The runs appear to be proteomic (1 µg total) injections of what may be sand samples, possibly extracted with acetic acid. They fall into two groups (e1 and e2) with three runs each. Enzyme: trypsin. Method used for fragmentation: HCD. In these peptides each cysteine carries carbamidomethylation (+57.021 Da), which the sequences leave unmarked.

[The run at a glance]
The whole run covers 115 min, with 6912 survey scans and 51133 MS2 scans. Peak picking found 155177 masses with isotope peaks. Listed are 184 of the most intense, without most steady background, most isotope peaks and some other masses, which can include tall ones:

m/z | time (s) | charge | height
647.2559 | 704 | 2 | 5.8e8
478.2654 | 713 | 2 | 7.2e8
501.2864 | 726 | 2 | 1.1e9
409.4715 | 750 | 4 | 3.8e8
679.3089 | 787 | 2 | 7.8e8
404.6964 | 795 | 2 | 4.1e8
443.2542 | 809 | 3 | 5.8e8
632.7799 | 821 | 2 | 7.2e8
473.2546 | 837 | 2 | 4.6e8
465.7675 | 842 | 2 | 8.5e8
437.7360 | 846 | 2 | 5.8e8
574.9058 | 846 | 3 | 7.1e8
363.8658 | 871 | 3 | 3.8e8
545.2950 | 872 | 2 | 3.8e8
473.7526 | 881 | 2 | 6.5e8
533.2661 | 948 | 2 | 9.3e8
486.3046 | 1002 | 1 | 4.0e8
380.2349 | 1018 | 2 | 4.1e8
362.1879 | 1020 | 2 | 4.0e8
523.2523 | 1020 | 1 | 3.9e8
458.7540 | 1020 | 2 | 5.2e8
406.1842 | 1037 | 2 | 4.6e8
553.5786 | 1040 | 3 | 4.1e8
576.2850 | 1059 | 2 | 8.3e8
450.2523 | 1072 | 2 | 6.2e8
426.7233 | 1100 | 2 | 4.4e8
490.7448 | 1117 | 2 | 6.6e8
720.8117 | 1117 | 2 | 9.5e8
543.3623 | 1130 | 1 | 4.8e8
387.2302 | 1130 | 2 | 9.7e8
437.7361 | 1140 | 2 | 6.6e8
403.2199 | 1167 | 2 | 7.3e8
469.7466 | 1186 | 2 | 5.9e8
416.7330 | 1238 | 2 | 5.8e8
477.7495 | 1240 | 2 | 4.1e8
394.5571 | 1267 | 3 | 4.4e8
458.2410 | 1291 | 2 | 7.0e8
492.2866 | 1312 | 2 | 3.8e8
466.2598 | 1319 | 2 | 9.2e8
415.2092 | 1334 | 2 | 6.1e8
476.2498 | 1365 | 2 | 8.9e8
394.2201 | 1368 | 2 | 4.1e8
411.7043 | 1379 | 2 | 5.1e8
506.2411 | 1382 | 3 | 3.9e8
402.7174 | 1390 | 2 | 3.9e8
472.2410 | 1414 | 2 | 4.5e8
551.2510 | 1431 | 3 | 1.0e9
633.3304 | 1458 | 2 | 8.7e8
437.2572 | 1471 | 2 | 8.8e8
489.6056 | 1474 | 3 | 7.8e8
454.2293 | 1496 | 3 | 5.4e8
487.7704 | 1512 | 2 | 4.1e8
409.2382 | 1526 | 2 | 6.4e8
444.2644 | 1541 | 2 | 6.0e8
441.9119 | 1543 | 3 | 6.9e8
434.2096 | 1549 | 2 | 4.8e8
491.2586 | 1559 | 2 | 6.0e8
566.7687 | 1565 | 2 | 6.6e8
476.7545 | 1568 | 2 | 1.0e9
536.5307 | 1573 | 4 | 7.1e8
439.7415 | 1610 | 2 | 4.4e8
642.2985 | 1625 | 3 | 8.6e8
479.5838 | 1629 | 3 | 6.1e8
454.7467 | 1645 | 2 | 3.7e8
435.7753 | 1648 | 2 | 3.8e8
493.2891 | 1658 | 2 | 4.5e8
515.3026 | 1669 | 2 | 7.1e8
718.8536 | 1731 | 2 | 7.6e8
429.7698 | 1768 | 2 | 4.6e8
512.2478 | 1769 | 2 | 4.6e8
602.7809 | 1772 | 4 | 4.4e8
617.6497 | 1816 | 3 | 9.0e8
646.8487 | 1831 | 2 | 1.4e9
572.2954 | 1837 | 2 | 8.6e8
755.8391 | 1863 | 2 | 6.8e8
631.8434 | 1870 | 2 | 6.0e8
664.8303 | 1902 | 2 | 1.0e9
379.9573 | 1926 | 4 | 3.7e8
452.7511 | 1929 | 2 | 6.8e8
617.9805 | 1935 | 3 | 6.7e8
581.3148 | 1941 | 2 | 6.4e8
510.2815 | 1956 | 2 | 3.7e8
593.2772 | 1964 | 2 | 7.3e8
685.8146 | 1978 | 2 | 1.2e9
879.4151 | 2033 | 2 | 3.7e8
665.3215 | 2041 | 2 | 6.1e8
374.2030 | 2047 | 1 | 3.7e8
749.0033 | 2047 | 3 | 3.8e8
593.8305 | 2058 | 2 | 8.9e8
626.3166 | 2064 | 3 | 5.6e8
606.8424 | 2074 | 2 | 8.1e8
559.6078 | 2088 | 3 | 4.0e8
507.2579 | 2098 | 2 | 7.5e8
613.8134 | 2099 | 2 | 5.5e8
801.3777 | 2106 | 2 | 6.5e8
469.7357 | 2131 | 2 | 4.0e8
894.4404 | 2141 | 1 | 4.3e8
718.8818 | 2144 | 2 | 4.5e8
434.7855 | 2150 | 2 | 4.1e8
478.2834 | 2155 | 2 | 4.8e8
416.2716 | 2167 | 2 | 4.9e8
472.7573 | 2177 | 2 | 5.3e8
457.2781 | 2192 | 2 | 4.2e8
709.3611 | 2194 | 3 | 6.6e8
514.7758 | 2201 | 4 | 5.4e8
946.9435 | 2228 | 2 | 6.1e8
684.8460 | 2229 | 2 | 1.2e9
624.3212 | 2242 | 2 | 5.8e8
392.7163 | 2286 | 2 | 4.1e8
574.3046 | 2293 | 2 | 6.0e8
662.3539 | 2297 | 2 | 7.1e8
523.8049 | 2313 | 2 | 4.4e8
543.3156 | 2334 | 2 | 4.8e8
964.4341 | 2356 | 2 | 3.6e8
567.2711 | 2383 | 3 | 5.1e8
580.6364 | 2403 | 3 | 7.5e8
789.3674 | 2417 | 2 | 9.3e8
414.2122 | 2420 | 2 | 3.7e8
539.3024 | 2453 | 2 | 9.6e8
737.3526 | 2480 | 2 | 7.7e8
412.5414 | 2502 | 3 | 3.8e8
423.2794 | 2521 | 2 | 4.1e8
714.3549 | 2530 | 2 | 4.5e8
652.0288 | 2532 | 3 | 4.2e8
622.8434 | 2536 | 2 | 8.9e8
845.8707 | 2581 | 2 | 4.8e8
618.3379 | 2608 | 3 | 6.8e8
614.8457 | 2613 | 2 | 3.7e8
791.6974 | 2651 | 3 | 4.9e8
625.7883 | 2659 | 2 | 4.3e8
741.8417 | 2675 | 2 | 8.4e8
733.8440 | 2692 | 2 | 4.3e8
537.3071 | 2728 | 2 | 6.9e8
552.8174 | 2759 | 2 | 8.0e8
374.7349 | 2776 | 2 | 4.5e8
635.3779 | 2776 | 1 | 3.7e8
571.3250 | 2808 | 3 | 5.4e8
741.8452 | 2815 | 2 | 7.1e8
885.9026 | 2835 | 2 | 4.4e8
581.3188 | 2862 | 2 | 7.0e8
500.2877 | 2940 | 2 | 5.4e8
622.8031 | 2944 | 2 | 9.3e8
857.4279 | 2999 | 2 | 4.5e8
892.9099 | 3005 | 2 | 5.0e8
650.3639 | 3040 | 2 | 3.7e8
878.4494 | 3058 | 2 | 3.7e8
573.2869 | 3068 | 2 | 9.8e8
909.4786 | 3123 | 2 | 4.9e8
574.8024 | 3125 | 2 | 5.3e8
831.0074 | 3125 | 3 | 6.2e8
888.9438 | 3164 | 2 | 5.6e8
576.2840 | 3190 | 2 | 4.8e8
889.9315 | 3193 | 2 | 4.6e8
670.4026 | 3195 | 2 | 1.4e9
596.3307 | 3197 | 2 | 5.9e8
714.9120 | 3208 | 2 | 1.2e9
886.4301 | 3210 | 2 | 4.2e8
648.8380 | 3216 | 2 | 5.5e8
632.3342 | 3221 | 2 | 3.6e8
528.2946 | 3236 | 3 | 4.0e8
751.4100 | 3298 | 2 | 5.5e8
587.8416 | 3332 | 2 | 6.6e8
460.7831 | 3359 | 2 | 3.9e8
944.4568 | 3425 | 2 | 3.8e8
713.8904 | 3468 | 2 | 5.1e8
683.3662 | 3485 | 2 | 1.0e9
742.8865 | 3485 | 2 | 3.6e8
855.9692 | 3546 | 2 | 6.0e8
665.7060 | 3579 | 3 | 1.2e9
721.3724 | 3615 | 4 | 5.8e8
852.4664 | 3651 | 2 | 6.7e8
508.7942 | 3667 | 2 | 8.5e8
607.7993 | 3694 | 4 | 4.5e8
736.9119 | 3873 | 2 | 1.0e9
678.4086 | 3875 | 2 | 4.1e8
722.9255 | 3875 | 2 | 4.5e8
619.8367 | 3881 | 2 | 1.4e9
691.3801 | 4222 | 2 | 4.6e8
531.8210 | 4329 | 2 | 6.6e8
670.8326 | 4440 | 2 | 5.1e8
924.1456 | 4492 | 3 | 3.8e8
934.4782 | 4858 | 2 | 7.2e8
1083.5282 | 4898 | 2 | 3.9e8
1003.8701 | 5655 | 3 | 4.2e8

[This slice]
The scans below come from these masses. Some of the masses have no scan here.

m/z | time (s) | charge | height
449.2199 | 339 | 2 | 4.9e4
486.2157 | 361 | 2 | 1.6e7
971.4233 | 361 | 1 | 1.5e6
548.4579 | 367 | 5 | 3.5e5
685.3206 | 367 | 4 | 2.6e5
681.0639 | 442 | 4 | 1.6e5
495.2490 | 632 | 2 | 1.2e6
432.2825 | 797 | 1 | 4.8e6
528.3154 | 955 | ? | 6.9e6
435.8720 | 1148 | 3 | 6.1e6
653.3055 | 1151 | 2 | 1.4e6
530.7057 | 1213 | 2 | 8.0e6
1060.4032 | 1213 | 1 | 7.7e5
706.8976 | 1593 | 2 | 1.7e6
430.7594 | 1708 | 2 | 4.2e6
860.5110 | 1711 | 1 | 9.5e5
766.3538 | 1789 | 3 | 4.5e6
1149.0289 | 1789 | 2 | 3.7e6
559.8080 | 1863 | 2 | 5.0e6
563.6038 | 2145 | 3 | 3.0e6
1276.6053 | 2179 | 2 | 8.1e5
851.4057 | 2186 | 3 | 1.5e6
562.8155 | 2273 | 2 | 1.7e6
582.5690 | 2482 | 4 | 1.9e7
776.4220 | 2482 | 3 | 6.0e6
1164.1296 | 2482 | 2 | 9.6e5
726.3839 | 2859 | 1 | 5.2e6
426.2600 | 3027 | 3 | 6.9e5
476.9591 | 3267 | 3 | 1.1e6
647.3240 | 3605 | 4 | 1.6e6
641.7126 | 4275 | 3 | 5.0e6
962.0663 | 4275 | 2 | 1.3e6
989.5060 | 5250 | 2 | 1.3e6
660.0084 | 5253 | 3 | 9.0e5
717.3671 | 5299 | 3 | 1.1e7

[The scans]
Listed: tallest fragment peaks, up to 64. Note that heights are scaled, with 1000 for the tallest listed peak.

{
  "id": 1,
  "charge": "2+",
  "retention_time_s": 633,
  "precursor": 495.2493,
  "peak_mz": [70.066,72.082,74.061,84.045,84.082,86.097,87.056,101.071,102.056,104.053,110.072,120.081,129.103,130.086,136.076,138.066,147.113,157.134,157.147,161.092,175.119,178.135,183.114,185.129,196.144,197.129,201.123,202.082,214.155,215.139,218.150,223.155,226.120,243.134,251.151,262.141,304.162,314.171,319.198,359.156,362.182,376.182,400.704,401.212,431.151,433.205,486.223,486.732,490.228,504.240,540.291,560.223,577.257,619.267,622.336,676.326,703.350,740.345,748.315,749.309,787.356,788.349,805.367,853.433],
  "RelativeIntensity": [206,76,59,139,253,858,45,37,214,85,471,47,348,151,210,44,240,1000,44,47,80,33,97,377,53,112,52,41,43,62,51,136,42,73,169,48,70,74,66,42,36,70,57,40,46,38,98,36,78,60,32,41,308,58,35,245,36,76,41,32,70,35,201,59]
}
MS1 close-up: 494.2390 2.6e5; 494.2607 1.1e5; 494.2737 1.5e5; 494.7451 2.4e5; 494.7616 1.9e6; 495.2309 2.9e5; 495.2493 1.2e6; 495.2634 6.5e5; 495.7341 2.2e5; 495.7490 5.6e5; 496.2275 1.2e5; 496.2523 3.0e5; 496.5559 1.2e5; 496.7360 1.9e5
Marked peaks: 157.13 (a2), 86.10 (imm L/I), 185.13 (b2), 129.10 (y1-H2O), 577.26 (y5), 84.08 (imm K-NH3), 676.33 (y6), 147.11 (y1), 102.06 (imm E), 805.37 (y7), 130.09 (y1-NH3), 84.05 (imm E-H2O), 490.23 (y4), 72.08 (imm V), 314.17 (b3), 243.13 (internal-LE), 787.36 (y7-H2O), 376.18 (y3), 215.14 (internal-LE-CO), 262.14 (y2), 431.15 (internal-SNND), 87.06 (imm N), 359.16 (y3-NH3), 202.08 (internal-SN), 486.73 (prec-NH3 2+), 788.35 (y7-NH3)
Ranked matches:
1. ALEVSNNDK: almost certain

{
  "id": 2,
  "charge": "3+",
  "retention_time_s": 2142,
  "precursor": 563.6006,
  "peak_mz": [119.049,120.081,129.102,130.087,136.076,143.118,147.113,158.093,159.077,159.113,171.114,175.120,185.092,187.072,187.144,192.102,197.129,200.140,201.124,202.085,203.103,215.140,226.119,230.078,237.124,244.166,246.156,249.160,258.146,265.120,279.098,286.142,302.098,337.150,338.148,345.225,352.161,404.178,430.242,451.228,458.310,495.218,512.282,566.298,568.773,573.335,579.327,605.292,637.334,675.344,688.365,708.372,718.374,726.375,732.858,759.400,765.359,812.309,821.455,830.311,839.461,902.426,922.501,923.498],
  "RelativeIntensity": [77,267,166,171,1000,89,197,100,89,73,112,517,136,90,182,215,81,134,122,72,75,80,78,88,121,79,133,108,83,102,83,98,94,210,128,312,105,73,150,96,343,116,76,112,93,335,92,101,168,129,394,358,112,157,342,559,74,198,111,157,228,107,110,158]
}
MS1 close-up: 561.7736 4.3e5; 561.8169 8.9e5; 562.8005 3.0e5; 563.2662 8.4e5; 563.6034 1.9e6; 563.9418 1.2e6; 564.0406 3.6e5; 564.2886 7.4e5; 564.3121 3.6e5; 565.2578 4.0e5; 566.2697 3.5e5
Marked peaks: 759.40 (y7), 175.12 (y1), 688.37 (y6), 458.31 (y4), 573.34 (y5), 345.23 (y3), 337.15 (b3-H2O), 812.31 (b8-H2O), 830.31 (b8), 246.16 (y2), 495.22 (b5-H2O), 158.09 (y1-NH3), 286.14 (internal-VAD), 302.10 (internal-ADD), 258.15 (internal-SVA)
Ranked matches:
1. EPQGTDDSVADDIVAR selected as M+1: almost certain

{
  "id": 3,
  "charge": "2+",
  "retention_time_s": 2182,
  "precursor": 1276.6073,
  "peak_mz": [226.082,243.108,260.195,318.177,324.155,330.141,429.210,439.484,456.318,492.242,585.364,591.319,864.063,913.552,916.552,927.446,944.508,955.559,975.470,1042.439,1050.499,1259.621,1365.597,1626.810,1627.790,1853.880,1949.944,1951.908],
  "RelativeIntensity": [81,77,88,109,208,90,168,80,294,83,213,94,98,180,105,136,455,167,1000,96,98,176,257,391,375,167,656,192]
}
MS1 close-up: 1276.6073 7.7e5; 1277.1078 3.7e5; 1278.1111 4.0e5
Marked peaks: 975.47 (y18 2+), 1949.94 (y18), 1626.81 (y15), 456.32 (y4), 585.36 (y5), 324.16 (internal-PPE), 429.21 (b4), 591.32 (internal-PPEPAV), 330.14 (internal-SNQ), 260.20 (y2), 243.11 (internal-NQ)
Ranked matches:
1. VSNQSSPPEPAVNESEEADEPVLK: highly likely

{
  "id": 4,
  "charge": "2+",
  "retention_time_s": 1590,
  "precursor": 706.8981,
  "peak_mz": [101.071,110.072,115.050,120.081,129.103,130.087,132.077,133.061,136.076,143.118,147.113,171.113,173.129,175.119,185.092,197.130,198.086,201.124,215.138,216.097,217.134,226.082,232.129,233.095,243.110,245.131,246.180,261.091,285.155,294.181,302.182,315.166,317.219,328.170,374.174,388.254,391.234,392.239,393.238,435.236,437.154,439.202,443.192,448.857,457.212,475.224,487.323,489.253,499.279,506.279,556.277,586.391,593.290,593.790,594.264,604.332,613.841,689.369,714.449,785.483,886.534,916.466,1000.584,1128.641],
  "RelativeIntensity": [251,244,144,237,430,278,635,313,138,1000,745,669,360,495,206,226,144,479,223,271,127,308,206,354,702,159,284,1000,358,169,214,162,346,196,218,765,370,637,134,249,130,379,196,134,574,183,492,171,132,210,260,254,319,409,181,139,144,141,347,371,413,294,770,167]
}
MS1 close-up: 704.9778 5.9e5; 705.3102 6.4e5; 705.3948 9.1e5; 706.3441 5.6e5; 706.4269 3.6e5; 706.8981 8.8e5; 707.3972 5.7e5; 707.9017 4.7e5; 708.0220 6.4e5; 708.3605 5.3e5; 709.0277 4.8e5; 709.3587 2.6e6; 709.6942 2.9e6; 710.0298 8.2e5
Marked peaks: 143.12 (a2), 1000.58 (y10), 388.25 (y4), 147.11 (y1), 171.11 (b2), 487.32 (y5), 129.10 (y1-H2O), 886.53 (y9), 785.48 (y8), 285.16 (b3), 714.45 (y7), 317.22 (y3), 246.18 (y2), 130.09 (y1-NH3), 586.39 (y6), 101.07 (imm Q), 1128.64 (y11)
Ranked matches:
1. AVNQNTAQVVAAVK: almost certain

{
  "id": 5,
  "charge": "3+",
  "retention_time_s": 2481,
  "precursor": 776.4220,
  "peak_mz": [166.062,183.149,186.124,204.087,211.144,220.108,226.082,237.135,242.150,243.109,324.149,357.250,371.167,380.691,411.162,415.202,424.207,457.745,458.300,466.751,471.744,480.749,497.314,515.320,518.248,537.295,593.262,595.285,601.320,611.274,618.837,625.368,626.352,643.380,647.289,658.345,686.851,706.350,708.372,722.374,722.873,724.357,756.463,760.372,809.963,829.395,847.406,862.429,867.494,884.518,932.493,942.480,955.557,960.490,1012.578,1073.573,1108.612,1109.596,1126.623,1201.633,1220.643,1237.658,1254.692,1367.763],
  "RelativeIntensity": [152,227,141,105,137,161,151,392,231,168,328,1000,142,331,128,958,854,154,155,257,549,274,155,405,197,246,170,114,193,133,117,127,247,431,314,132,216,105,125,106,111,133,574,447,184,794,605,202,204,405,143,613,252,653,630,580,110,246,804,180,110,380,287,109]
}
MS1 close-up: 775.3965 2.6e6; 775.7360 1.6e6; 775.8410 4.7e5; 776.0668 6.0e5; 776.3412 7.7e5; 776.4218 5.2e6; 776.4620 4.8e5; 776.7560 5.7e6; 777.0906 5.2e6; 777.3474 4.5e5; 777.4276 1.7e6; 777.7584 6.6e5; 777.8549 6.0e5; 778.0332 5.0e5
Marked peaks: 357.25 (y3), 415.20 (b8-H2O 2+), 424.21 (b8 2+), 1126.62 (y11), 829.40 (b8-H2O), 960.49 (b9), 1012.58 (y10), 942.48 (b9-H2O), 847.41 (b8), 1073.57 (b10), 756.46 (y7), 471.74 (b9-H2O 2+), 760.37 (b7), 643.38 (y6), 515.32 (y5), 884.52 (y8), 237.14 (b2), 1237.66 (y12-NH3), 380.69 (b7 2+), 324.15 (b6 2+), 647.29 (b6), 1254.69 (y12), 480.75 (b9 2+), 955.56 (y9), 626.35 (y6-NH3), 537.30 (b10 2+), 1109.60 (y11-NH3), 242.15 (internal-LQ), 183.15 (internal-PI-CO), 686.85 (b13 2+), 867.49 (y8-NH3), 518.25 (b5), 601.32 (b11 2+), 1201.63 (b11), 243.11 (internal-QN), 458.30 (y4), 497.31 (y5-H2O), 932.49 (a9), 371.17 (internal-QNGA), 211.14 (internal-PI), 658.35 (b12 2+), 411.16 (internal-GSHE), 625.37 (y6-H2O), 618.84 (y12-H2O 2+), 722.87 (b14 2+ M+1), 1108.61 (y11-H2O), 1367.76 (y13), 722.37 (b14 2+)
Ranked matches:
1. VHGSHELSILQNGAQLQGTPIK: almost certain

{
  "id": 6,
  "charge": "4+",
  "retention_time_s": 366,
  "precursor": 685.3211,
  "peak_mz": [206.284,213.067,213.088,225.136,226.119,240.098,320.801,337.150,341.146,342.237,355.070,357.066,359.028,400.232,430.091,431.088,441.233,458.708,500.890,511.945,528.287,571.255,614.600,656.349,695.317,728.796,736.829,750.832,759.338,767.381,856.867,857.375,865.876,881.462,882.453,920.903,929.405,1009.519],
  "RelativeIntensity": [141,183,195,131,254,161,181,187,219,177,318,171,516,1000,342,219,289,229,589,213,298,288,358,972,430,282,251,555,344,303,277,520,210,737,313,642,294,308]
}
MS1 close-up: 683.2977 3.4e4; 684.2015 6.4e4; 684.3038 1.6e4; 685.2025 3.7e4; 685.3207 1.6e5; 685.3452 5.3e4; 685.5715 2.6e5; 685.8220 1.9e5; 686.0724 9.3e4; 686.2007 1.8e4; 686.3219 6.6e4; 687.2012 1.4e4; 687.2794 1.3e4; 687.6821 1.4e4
Marked peaks: 400.23 (y3), 656.35 (y5), 881.46 (y7), 920.90 (b15-NH3 2+), 750.83 (b12-NH3 2+), 857.38 (b14-NH3 2+ M+1), 695.32 (b11 2+), 759.34 (b12 2+), 1009.52 (y8), 767.38 (y6-NH3), 528.29 (y4), 929.41 (b15 2+), 441.23 (y7 2+), 856.87 (b14-NH3 2+), 226.12 (internal-QP), 341.15 (internal-QPD), 213.09 (internal-PD)
Ranked matches:
1. QAQEQHHQQHHQPDQPQQQPQR: highly likely

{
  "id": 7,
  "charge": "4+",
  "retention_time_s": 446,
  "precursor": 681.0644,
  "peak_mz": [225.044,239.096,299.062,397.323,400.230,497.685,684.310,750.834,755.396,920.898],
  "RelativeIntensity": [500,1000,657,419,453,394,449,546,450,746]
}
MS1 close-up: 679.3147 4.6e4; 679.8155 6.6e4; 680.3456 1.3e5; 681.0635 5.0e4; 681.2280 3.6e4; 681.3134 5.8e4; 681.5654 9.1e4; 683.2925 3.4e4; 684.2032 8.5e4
Compared with scan 6, this peptide measures about 17.03 Da lighter. The peaks in common include scan 6's y3. Shifted by that mass, divided by the ion's charge: scan 6's b12 2+ to 750.83, b15 2+ to 920.90.
Marked peaks: 920.90 (b15 2+), 750.83 (b12 2+), 400.23 (y3)
Ranked matches:
1. (pyro)-QAQEQHHQQHHQPDQPQQQPQR: about even

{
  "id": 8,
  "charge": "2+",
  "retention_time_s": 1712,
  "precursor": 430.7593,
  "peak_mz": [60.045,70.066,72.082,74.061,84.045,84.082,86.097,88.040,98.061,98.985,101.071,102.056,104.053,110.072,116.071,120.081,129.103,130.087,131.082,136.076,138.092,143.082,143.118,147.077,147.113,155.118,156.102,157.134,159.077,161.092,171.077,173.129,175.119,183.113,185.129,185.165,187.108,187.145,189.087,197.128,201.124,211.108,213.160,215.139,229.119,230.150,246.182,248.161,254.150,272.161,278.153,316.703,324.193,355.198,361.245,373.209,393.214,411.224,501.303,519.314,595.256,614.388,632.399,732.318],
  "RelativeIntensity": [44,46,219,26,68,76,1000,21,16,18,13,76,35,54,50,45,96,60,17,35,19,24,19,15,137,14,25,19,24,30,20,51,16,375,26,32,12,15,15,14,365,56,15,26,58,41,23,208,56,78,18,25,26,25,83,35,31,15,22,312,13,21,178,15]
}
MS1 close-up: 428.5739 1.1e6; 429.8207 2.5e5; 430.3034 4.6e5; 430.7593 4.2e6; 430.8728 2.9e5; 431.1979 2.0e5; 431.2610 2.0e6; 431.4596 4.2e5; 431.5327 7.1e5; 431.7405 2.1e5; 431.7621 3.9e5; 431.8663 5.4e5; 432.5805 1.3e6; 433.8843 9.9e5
Marked peaks: 86.10 (imm L/I), 201.12 (a2), 519.31 (y5), 72.08 (imm V), 248.16 (y2), 632.40 (y6), 147.11 (y1), 129.10 (y1-H2O), 361.25 (y3), 272.16 (internal-LSA), 102.06 (a1), 84.08 (imm K-NH3), 84.05 (imm E-H2O), 130.09 (y1-NH3), 229.12 (b2), 211.11 (b2-H2O), 254.15 (internal-LSA-H2O), 60.05 (imm S), 230.15 (y2-H2O), 373.21 (internal-SALT), 185.17 (internal-VL-CO), 215.14 (internal-LT), 74.06 (imm T), 324.19 (b3-H2O), 185.13 (internal-AL), 316.70 (y6 2+), 159.08 (internal-SA), 501.30 (y5-H2O), 614.39 (y6-H2O), 157.13 (internal-AL-CO), 131.08 (internal-SA-CO), 213.16 (internal-VL), 187.15 (internal-LT-CO), 411.22 (b4-H2O), 197.13 (internal-LT-H2O)
Ranked matches:
1. EVLSALTK: almost certain

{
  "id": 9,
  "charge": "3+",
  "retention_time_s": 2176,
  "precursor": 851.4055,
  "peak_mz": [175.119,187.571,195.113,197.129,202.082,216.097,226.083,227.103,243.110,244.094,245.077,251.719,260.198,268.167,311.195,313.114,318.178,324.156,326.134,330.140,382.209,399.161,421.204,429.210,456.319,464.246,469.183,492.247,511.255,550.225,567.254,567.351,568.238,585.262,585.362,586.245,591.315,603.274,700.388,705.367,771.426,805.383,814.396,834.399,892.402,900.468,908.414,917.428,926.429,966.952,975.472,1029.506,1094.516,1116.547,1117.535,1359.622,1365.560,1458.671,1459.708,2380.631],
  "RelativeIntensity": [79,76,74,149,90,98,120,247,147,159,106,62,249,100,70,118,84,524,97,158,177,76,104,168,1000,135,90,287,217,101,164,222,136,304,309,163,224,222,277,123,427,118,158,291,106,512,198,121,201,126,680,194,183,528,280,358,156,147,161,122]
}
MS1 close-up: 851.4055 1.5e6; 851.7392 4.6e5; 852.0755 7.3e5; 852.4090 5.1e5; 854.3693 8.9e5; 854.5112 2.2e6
The same neutral mass as scan 3, in a different charge state and at about the same time. Shared peaks include scan 3's b4, y2, y4, y5 and y18 2+.
Marked peaks: 456.32 (y4), 975.47 (y18 2+), 1116.55 (y10), 324.16 (internal-PPE), 900.47 (y8), 771.43 (y7), 1359.62 (y12), 585.36 (y5), 585.26 (b6-H2O), 492.25 (internal-PPEPA), 1117.54 (y21-H2O 2+), 700.39 (y6), 260.20 (y2), 227.10 (internal-PE), 591.32 (internal-PPEPAV), 567.35 (y5-H2O), 603.27 (b6), 511.26 (internal-PAVNE), 926.43 (b9), 908.41 (b9-H2O), 1029.51 (y9), 1094.52 (b11), 382.21 (internal-PAVN), 429.21 (b4), 586.25 (b6-NH3), 244.09 (internal-NE), 330.14 (internal-SNQ), 197.13 (internal-PV), 243.11 (internal-NQ), 966.95 (y18-NH3 2+), 226.08 (internal-NE-H2O), 805.38 (y15-NH3 2+), 245.08 (internal-DE), 268.17 (internal-PAV), 216.10 (internal-QS), 202.08 (internal-SN), 195.11 (internal-PP)
Ranked matches:
1. VSNQSSPPEPAVNESEEADEPVLK: almost certain

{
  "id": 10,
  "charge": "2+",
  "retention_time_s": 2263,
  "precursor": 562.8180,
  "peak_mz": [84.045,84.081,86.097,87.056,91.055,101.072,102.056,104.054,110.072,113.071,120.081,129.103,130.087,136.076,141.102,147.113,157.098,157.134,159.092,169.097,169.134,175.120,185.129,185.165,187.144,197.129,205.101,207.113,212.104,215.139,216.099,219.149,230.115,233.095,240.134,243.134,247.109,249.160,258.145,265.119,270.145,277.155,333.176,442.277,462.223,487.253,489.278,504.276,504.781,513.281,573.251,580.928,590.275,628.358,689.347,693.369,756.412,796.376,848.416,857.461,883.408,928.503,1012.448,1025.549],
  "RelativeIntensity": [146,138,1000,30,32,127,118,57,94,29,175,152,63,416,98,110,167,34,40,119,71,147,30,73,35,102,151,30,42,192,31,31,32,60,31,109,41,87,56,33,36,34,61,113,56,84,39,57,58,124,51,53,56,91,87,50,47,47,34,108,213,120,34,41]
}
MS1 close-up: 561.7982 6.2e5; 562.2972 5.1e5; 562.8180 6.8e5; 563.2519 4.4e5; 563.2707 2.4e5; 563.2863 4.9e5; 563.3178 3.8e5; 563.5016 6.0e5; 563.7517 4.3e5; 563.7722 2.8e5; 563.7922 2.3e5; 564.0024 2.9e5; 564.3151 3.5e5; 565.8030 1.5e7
Marked peaks: 86.10 (imm L/I), 175.12 (y1), 84.05 (imm Q-NH3), 101.07 (imm Q), 513.28 (y9 2+), 928.50 (y8), 442.28 (y4), 857.46 (y7), 197.13 (b2), 628.36 (y5), 169.13 (a2), 504.78 (y9-H2O 2+ M+1), 504.28 (y9-H2O 2+), 756.41 (y6), 1025.55 (y9), 159.09 (imm W), 270.15 (internal-PAT)
Ranked matches:
1. VPATQWPGIR: almost certain

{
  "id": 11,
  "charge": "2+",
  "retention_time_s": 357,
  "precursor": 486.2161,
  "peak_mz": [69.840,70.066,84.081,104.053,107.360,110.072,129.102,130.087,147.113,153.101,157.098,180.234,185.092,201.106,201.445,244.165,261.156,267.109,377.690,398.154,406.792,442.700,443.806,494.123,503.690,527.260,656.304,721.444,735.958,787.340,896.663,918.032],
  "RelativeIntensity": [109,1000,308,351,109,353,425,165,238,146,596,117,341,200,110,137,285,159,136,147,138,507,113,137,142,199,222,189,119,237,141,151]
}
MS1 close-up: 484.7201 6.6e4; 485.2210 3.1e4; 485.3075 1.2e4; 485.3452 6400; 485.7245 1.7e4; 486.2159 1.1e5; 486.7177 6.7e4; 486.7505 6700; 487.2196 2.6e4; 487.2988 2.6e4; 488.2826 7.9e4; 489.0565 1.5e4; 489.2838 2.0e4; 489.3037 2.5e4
Marked peaks: 70.07 (imm P), 157.10 (a2), 442.70 (y7 2+), 129.10 (y1-H2O), 110.07 (imm H), 104.05 (imm M), 185.09 (b2), 84.08 (imm K-NH3), 261.16 (y2), 147.11 (y1), 787.34 (y6), 656.30 (y5), 527.26 (y4), 130.09 (y1-NH3), 267.11 (internal-EH)
Ranked matches:
1. SPMEHENK: almost certain

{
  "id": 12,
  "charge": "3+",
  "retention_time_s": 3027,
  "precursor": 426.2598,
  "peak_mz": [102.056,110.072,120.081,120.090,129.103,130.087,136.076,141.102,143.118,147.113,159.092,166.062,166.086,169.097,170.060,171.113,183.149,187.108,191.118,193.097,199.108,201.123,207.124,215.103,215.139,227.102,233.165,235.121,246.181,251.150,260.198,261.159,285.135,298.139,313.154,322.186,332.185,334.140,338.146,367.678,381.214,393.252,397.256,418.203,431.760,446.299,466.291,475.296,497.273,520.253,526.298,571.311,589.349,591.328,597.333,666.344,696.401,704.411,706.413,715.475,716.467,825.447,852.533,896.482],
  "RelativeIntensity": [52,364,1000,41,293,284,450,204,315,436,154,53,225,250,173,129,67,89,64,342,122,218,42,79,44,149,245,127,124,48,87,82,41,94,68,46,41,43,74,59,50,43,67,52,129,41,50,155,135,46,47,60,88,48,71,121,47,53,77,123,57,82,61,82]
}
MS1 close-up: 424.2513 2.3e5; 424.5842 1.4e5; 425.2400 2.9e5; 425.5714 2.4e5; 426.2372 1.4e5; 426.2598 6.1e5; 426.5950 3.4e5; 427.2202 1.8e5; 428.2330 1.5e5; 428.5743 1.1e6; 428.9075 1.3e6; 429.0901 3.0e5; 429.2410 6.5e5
Marked peaks: 147.11 (y1), 110.07 (imm H), 129.10 (y1-H2O), 130.09 (y1-NH3), 475.30 (y9 2+), 246.18 (y2), 715.48 (y7), 187.11 (a2), 589.35 (y11 2+), 215.10 (b2), 852.53 (y8), 466.29 (y9-H2O 2+), 591.33 (internal-PHGVIS), 215.14 (y4-NH3 2+), 446.30 (y4)
Ranked matches:
1. VDLPHGVISLVK: almost certain
Apparently also in the isolation window: GLIPAEVAEHLK, charge 3, m/z 426.25; its peaks: 171.11 (b2), 260.20 (y2), 397.26 (y3), 526.30 (y4), 597.33 (y5), 696.40 (y6), 825.45 (y7), 896.48 (y8)

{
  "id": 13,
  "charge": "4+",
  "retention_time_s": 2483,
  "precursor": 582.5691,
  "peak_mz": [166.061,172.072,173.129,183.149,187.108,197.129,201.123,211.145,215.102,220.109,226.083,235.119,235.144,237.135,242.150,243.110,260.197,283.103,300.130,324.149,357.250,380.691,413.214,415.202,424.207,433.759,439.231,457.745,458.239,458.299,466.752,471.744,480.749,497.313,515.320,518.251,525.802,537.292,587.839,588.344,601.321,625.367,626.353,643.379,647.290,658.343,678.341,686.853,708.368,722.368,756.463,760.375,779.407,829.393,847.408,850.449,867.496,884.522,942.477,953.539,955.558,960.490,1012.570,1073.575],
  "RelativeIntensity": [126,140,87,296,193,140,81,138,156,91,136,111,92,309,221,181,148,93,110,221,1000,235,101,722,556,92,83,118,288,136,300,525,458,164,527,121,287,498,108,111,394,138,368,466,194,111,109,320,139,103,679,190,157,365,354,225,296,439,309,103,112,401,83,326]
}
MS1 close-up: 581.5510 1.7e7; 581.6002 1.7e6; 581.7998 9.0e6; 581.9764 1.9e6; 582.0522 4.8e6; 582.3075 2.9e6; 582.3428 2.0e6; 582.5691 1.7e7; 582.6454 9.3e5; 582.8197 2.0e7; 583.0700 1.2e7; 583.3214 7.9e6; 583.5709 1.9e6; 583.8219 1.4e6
Same neutral mass as scan 5, at another charge and at about the same time. The peaks in common include scan 5's b14 2+, y3, y4, y5, y6, y7, y8 and y9.
Marked peaks: 357.25 (y3), 415.20 (b8-H2O 2+), 756.46 (y7), 424.21 (b8 2+), 515.32 (y5), 471.74 (b9-H2O 2+), 537.29 (b10 2+), 643.38 (y6), 480.75 (b9 2+), 884.52 (y8), 960.49 (b9), 601.32 (b11 2+), 626.35 (y6-NH3), 829.39 (b8-H2O), 847.41 (b8), 1073.58 (b10), 686.85 (b13 2+), 237.14 (b2), 942.48 (b9-H2O), 183.15 (internal-PI-CO), 867.50 (y8-NH3), 458.24 (b13 3+), 380.69 (b7 2+), 324.15 (b6 2+), 242.15 (internal-LQ), 647.29 (b6), 760.38 (b7), 243.11 (internal-QN), 497.31 (y5-H2O), 260.20 (y2), 172.07 (internal-NG), 625.37 (y6-H2O), 211.15 (internal-PI), 458.30 (y4), 518.25 (b5), 955.56 (y9), 658.34 (b12 2+), 300.13 (internal-QNG), 678.34 (b13-NH3 2+), 722.37 (b14 2+), 413.21 (internal-LQNG), 433.76 (y8-H2O 2+), 173.13 (internal-LS-CO), 439.23 (b12 3+), 201.12 (internal-LS)
Ranked matches:
1. VHGSHELSILQNGAQLQGTPIK: almost certain

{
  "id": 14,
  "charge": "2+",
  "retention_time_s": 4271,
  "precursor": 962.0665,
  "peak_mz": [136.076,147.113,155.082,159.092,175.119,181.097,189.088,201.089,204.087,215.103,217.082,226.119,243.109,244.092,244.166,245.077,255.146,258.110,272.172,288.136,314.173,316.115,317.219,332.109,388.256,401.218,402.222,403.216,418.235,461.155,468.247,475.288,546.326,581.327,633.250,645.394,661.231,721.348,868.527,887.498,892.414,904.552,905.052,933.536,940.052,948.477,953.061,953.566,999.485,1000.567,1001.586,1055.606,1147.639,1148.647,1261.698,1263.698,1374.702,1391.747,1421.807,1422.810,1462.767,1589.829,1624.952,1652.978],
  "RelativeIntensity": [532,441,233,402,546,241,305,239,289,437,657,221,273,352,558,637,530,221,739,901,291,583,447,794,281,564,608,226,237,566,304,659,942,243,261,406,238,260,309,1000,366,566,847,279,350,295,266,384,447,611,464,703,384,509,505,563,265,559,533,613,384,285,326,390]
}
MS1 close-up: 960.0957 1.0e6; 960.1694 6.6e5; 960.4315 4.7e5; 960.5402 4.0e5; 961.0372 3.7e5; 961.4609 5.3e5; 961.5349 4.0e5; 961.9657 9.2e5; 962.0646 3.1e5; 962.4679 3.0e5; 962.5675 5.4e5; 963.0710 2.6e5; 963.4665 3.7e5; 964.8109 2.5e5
Marked peaks: 905.05 (y16 2+ M+1), 272.17 (y2), 1055.61 (y9), 904.55 (y16 2+), 175.12 (y1), 255.15 (y2-NH3), 215.10 (b2), 953.57 (prec-H2O 2+ M+1), 868.53 (b8), 468.25 (b5-H2O), 314.17 (b3), 953.06 (prec-H2O 2+), 581.33 (b6-H2O)
Ranked matches:
1. DVVATLLRPQQFGLIPR: highly likely
Apparently also in the isolation window: SEDEAENFINQVASAGLK, charge 2, m/z 961.46; its peaks: 147.11 (y1), 217.08 (b2), 317.22 (y3), 332.11 (b3), 388.26 (y4), 461.16 (b4), 475.29 (y5), 546.33 (y6), 645.39 (y7), 661.23 (b6), 887.50 (y9), 1261.70 (y12)

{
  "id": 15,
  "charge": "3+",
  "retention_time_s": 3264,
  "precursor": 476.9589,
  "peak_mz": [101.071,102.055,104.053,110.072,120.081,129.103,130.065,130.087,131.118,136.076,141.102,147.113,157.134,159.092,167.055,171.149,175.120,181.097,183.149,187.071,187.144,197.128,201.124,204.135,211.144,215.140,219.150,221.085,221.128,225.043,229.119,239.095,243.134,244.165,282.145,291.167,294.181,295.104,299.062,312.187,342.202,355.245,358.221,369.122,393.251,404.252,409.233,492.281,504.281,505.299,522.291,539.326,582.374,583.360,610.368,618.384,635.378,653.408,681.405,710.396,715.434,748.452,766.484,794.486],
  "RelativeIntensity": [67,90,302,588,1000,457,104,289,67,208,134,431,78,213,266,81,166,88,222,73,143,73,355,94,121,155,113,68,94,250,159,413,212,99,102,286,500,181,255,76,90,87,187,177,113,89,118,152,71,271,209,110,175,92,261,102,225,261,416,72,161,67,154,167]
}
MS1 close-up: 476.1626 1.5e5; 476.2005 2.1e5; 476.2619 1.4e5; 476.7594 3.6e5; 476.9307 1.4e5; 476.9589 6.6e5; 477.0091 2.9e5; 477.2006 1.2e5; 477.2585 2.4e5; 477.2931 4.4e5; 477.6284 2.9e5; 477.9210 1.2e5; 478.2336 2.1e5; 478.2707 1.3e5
Marked peaks: 120.08 (imm F), 294.18 (y2), 129.10 (y1-H2O), 147.11 (y1), 681.41 (b7), 130.09 (y1-NH3), 653.41 (a7), 610.37 (b6), 635.38 (y5), 522.29 (y4), 582.37 (a6), 794.49 (b8), 393.25 (y3), 539.33 (b5), 342.20 (internal-LEV), 102.06 (imm E), 355.25 (b3), 171.15 (a2), 197.13 (y3 2+), 504.28 (y4-H2O), 748.45 (y6)
Ranked matches:
1. VVRPSAALLEVFK: almost certain
Apparently also in the isolation window: IPTTIGMPLTISGK, charge 3, m/z 476.94; its peaks: 204.14 (y2), 211.14 (b2), 291.17 (y3), 404.25 (y4), 505.30 (y5), 618.38 (y6), 715.43 (y7)

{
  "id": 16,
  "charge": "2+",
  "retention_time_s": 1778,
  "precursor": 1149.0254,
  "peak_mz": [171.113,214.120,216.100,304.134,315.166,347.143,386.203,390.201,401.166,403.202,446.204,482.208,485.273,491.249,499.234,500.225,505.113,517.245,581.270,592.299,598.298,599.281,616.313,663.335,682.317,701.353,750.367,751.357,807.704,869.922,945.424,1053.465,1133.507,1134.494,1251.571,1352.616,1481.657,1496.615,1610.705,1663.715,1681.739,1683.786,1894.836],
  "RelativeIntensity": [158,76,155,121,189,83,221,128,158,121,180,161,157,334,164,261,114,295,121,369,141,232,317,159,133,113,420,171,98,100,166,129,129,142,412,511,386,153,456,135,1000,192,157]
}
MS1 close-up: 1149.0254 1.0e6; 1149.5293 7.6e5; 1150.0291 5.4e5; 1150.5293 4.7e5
Marked peaks: 1681.74 (y16), 1352.62 (y13), 1610.71 (y15), 750.37 (y7), 1251.57 (y12), 1481.66 (y14), 592.30 (y5), 491.25 (y4), 616.31 (b6), 517.25 (b5), 500.23 (b5-NH3), 599.28 (b6-NH3), 386.20 (internal-TNVA), 315.17 (internal-TNV), 446.20 (internal-MTNV), 945.42 (b9), 499.23 (b5-H2O), 663.34 (y6), 171.11 (b2), 401.17 (internal-PSTD), 1894.84 (y18), 216.10 (internal-TN), 598.30 (b6-H2O), 1663.72 (y16-H2O), 1133.51 (y11-NH3), 1053.47 (y10), 390.20 (y3), 304.13 (internal-AMT), 403.20 (b4), 214.12 (internal-NV)
Ranked matches:
1. VAMTNVAEETTPSTDSATTNEK: almost certain

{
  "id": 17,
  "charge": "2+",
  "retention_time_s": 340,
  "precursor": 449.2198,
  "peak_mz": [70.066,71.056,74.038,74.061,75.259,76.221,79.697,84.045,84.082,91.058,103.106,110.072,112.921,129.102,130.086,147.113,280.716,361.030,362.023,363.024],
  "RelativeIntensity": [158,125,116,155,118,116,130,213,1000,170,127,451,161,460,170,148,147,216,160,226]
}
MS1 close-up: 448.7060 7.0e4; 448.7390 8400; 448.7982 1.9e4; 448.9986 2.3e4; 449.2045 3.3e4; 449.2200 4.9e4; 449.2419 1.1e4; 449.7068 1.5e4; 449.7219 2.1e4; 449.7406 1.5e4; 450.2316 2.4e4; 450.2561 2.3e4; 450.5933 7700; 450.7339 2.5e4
Marked peaks: none made
Ranked matches: not identified

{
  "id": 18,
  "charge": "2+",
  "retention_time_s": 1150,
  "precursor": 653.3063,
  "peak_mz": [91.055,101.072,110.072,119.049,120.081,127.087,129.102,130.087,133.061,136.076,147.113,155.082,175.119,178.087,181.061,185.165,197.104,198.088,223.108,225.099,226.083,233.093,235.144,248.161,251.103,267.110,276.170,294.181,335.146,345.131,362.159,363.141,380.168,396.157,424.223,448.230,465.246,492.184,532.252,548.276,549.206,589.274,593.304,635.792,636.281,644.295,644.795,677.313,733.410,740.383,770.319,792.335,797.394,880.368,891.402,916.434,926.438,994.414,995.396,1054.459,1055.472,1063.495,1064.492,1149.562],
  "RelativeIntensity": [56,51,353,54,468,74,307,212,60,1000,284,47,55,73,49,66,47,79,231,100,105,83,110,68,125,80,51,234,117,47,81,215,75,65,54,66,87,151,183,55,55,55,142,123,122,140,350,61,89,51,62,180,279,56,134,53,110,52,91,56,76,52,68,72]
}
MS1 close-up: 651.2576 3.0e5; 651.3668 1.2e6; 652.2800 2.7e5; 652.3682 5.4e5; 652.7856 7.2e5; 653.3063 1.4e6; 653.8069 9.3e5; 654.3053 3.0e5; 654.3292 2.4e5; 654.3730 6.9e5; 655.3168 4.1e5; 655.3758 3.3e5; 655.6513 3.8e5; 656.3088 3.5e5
Marked peaks: 120.08 (imm F), 110.07 (imm H), 644.80 (prec-NH3 2+), 129.10 (y1-H2O), 147.11 (y1), 797.39 (y8), 294.18 (y2), 363.14 (b3-NH3), 130.09 (y1-NH3), 532.25 (y10 2+), 492.18 (b4-NH3), 593.30 (y6), 644.30 (prec-H2O 2+), 926.44 (y9), 226.08 (b2-NH3), 225.10 (b2-H2O), 995.40 (b10-NH3), 465.25 (y4), 362.16 (b3-H2O), 267.11 (internal-HE), 380.17 (b3), 1064.49 (y10 M+1), 770.32 (b7), 880.37 (b9-H2O), 549.21 (b5-NH3), 589.27 (y11 2+), 1063.50 (y10), 994.41 (b10-H2O), 276.17 (y2-H2O), 101.07 (a1)
Ranked matches:
1. QNHEGFGAGNFK: almost certain

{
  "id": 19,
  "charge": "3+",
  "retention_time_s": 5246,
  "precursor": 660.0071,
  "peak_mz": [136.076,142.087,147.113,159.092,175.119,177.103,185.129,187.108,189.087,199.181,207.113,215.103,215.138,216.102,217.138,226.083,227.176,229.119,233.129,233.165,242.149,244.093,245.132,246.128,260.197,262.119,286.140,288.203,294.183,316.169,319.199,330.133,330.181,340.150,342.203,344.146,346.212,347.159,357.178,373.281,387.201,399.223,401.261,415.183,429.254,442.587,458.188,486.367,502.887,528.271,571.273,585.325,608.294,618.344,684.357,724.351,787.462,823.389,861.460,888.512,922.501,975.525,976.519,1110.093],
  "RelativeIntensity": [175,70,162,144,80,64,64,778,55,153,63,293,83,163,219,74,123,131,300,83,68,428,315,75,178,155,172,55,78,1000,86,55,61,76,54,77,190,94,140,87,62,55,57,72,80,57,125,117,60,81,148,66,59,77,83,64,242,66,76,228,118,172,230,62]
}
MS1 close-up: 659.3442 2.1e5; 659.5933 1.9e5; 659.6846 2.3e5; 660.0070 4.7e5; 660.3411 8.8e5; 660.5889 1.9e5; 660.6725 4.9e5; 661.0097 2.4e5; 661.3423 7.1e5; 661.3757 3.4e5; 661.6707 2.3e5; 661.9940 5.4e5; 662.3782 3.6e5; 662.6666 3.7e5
Marked peaks: 187.11 (a2), 215.10 (b2), 787.46 (y7), 888.51 (y8), 260.20 (y2), 975.53 (y9), 286.14 (internal-IDG), 147.11 (y1), 571.27 (b5), 357.18 (internal-DQL), 458.19 (b4), 486.37 (y4), 373.28 (y3), 684.36 (b6), 415.18 (internal-EGDL), 399.22 (internal-LIDG), 330.13 (b3), 342.20 (internal-LID)
Ranked matches:
1. DVDQLIDGFSTEGDLLLK: almost certain

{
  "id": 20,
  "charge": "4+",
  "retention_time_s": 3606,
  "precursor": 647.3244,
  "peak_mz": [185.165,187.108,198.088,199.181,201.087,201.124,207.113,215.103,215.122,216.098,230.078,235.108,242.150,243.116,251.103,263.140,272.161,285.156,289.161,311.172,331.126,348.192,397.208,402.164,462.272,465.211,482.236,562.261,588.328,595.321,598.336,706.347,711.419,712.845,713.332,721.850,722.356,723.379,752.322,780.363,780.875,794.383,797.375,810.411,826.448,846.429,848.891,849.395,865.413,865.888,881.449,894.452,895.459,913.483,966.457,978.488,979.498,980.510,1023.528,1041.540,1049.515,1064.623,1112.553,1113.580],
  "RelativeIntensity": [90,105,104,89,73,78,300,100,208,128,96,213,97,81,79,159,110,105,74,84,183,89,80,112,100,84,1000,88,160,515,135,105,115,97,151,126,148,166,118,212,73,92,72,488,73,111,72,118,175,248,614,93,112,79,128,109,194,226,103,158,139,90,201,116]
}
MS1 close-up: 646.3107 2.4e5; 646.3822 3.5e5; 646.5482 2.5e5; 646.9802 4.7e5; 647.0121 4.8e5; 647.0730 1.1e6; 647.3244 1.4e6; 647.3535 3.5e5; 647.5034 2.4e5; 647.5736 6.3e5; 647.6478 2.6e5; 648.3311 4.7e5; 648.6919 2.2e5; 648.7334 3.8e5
Marked peaks: 482.24 (y4), 881.45 (y8), 595.32 (y5), 810.41 (y7), 207.11 (a2), 980.51 (y9), 235.11 (b2), 331.13 (internal-DSQ), 723.38 (y6), 263.14 (internal-YV), 1041.54 (b9), 713.33 (b13-NH3 2+), 722.36 (b13 2+ M+1), 598.34 (b5), 216.10 (internal-SQ), 721.85 (b13 2+), 711.42 (b6), 402.16 (internal-DSQA), 706.35 (y6-NH3), 198.09 (internal-SQ-H2O), 1023.53 (b9-H2O), 242.15 (internal-QI), 712.85 (b13-H2O 2+), 230.08 (internal-ND), 794.38 (b14-H2O 2+), 348.19 (b3), 465.21 (y4-NH3), 913.48 (b8), 251.10 (internal-SY), 289.16 (y5-H2O 2+), 826.45 (b7)
Ranked matches:
1. AYLLHIDSQATNDYVASQIGSYR selected as M+1: almost certain

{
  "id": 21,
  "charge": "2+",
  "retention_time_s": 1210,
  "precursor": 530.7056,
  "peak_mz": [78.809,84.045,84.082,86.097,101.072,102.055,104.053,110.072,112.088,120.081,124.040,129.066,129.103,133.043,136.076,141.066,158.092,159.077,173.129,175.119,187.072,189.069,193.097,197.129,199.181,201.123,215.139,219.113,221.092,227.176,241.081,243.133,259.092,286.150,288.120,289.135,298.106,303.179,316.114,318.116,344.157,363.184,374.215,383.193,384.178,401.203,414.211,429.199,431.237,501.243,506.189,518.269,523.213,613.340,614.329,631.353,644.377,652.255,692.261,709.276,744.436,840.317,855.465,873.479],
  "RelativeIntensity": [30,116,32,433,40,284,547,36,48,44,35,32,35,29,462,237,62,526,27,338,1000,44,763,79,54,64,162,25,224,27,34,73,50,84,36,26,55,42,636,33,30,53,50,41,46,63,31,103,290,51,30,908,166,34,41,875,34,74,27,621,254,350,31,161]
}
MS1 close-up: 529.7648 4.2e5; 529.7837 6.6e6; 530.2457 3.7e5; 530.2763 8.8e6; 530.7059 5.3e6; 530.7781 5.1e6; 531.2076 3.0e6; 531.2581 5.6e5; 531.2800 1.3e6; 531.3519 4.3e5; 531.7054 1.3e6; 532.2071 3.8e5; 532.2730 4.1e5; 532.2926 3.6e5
Marked peaks: 193.10 (a2), 709.28 (y6), 104.05 (imm M), 136.08 (imm Y), 840.32 (y7), 175.12 (y1), 102.06 (imm E), 221.09 (b2), 523.21 (y4), 84.05 (imm E-H2O), 652.26 (y5), 158.09 (y1-NH3), 363.18 (y3), 112.09 (imm R-NH3), 318.12 (y5-NH3 2+), 506.19 (y4-NH3), 133.04 (imm C(cam)), 289.14 (y2-NH3)
Ranked matches:
1. GYMGECGMR: almost certain

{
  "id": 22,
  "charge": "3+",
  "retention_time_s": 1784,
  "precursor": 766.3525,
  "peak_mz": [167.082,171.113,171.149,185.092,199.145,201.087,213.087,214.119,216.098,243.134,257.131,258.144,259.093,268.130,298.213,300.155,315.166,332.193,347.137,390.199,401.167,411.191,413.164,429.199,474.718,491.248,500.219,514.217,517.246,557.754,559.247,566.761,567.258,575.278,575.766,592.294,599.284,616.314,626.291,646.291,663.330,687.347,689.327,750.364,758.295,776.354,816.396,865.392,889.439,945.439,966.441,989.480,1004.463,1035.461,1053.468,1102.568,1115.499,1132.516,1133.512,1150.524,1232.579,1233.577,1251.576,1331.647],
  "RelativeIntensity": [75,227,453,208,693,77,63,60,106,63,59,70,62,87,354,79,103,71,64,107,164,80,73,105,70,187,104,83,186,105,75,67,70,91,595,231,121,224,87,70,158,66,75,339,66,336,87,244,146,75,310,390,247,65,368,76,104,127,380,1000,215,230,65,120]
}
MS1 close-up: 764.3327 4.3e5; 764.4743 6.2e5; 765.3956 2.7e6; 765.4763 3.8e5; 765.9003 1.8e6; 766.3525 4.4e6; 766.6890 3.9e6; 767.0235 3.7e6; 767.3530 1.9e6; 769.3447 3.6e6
Same neutral mass as scan 16, at another charge and at about the same time. The peaks in common include that scan's b9, y3, y4, y5, y6, y7, y10 and y12.
Marked peaks: 1150.52 (y11), 575.77 (y11 2+), 1053.47 (y10), 750.36 (y7), 966.44 (y9), 865.39 (y8), 592.29 (y5), 171.11 (b2), 616.31 (b6), 185.09 (internal-PS), 491.25 (y4), 517.25 (b5), 401.17 (internal-PSTD), 663.33 (y6), 1132.52 (y11-H2O), 599.28 (b6-NH3), 390.20 (y3), 216.10 (internal-TN), 429.20 (internal-VAEE), 500.22 (b5-NH3), 315.17 (internal-TNV), 816.40 (b8), 626.29 (y12 2+), 300.16 (internal-VAE), 201.09 (internal-AE), 167.08 (internal-PS-H2O), 945.44 (b9), 258.14 (y2-H2O), 474.72 (y9-H2O 2+), 567.26 (y11-NH3 2+), 566.76 (y11-H2O 2+), 687.35 (b7), 1035.46 (y10-H2O), 1251.58 (y12), 347.14 (internal-MTN), 259.09 (internal-EE), 214.12 (internal-NV)
Ranked matches:
1. VAMTNVAEETTPSTDSATTNEK: almost certain

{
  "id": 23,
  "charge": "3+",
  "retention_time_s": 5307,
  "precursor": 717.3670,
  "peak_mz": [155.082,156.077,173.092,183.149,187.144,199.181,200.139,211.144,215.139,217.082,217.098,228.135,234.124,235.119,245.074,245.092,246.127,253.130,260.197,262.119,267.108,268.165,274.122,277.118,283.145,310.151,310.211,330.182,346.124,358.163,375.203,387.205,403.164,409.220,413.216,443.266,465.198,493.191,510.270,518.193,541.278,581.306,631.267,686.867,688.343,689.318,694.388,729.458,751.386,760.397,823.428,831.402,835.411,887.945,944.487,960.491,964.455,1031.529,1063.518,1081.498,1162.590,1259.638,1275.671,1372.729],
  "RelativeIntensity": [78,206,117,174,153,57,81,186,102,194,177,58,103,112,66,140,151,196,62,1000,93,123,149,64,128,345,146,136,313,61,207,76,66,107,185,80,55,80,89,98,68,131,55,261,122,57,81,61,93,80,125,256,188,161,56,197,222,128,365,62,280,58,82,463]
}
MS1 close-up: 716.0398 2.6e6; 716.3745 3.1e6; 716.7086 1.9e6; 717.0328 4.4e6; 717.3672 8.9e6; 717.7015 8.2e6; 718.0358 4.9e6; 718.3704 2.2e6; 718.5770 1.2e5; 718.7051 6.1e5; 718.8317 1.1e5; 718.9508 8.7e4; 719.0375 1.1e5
Marked peaks: 1372.73 (y11), 1063.52 (y8), 346.12 (internal-TDE), 1162.59 (y9), 686.87 (y11 2+), 964.46 (y7), 835.41 (y6), 413.22 (y3), 310.21 (internal-PIV), 268.17 (b3-H2O), 688.34 (y5), 173.09 (b2), 1275.67 (y10), 493.19 (internal-TDEF), 760.40 (y12 2+), 155.08 (b2-H2O), 541.28 (y4)
Ranked matches:
1. ATITDEFPIVVEFFQHEK: almost certain

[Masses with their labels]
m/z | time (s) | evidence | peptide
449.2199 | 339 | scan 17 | unlabelled
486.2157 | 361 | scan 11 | SPMEHENK
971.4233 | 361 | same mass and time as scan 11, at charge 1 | SPMEHENK
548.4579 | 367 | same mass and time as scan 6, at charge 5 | QAQEQHHQQHHQPDQPQQQPQR
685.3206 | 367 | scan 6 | QAQEQHHQQHHQPDQPQQQPQR
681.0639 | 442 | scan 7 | (pyro)-QAQEQHHQQHHQPDQPQQQPQR (uncertain)
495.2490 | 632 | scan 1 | ALEVSNNDK
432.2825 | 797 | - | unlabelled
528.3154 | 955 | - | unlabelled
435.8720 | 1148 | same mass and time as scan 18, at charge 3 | QNHEGFGAGNFK
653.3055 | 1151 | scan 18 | QNHEGFGAGNFK
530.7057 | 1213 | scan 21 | GYMGECGMR
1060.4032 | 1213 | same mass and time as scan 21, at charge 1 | GYMGECGMR
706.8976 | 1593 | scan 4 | AVNQNTAQVVAAVK
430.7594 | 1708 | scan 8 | EVLSALTK
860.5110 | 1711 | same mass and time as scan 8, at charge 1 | EVLSALTK
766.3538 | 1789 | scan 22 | VAMTNVAEETTPSTDSATTNEK
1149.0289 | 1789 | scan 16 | VAMTNVAEETTPSTDSATTNEK
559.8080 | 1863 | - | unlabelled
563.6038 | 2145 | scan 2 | EPQGTDDSVADDIVAR selected as M+1
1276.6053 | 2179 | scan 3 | VSNQSSPPEPAVNESEEADEPVLK
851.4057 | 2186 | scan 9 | VSNQSSPPEPAVNESEEADEPVLK
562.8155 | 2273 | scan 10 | VPATQWPGIR
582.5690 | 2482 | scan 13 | VHGSHELSILQNGAQLQGTPIK
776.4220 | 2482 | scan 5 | VHGSHELSILQNGAQLQGTPIK
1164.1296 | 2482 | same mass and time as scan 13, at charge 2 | VHGSHELSILQNGAQLQGTPIK
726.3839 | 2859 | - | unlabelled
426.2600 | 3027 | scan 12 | VDLPHGVISLVK
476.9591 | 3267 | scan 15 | VVRPSAALLEVFK
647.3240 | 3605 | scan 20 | AYLLHIDSQATNDYVASQIGSYR selected as M+1
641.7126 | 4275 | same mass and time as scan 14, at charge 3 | DVVATLLRPQQFGLIPR
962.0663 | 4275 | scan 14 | DVVATLLRPQQFGLIPR
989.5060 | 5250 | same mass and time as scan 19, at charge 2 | DVDQLIDGFSTEGDLLLK
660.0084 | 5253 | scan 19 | DVDQLIDGFSTEGDLLLK
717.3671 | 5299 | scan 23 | ATITDEFPIVVEFFQHEK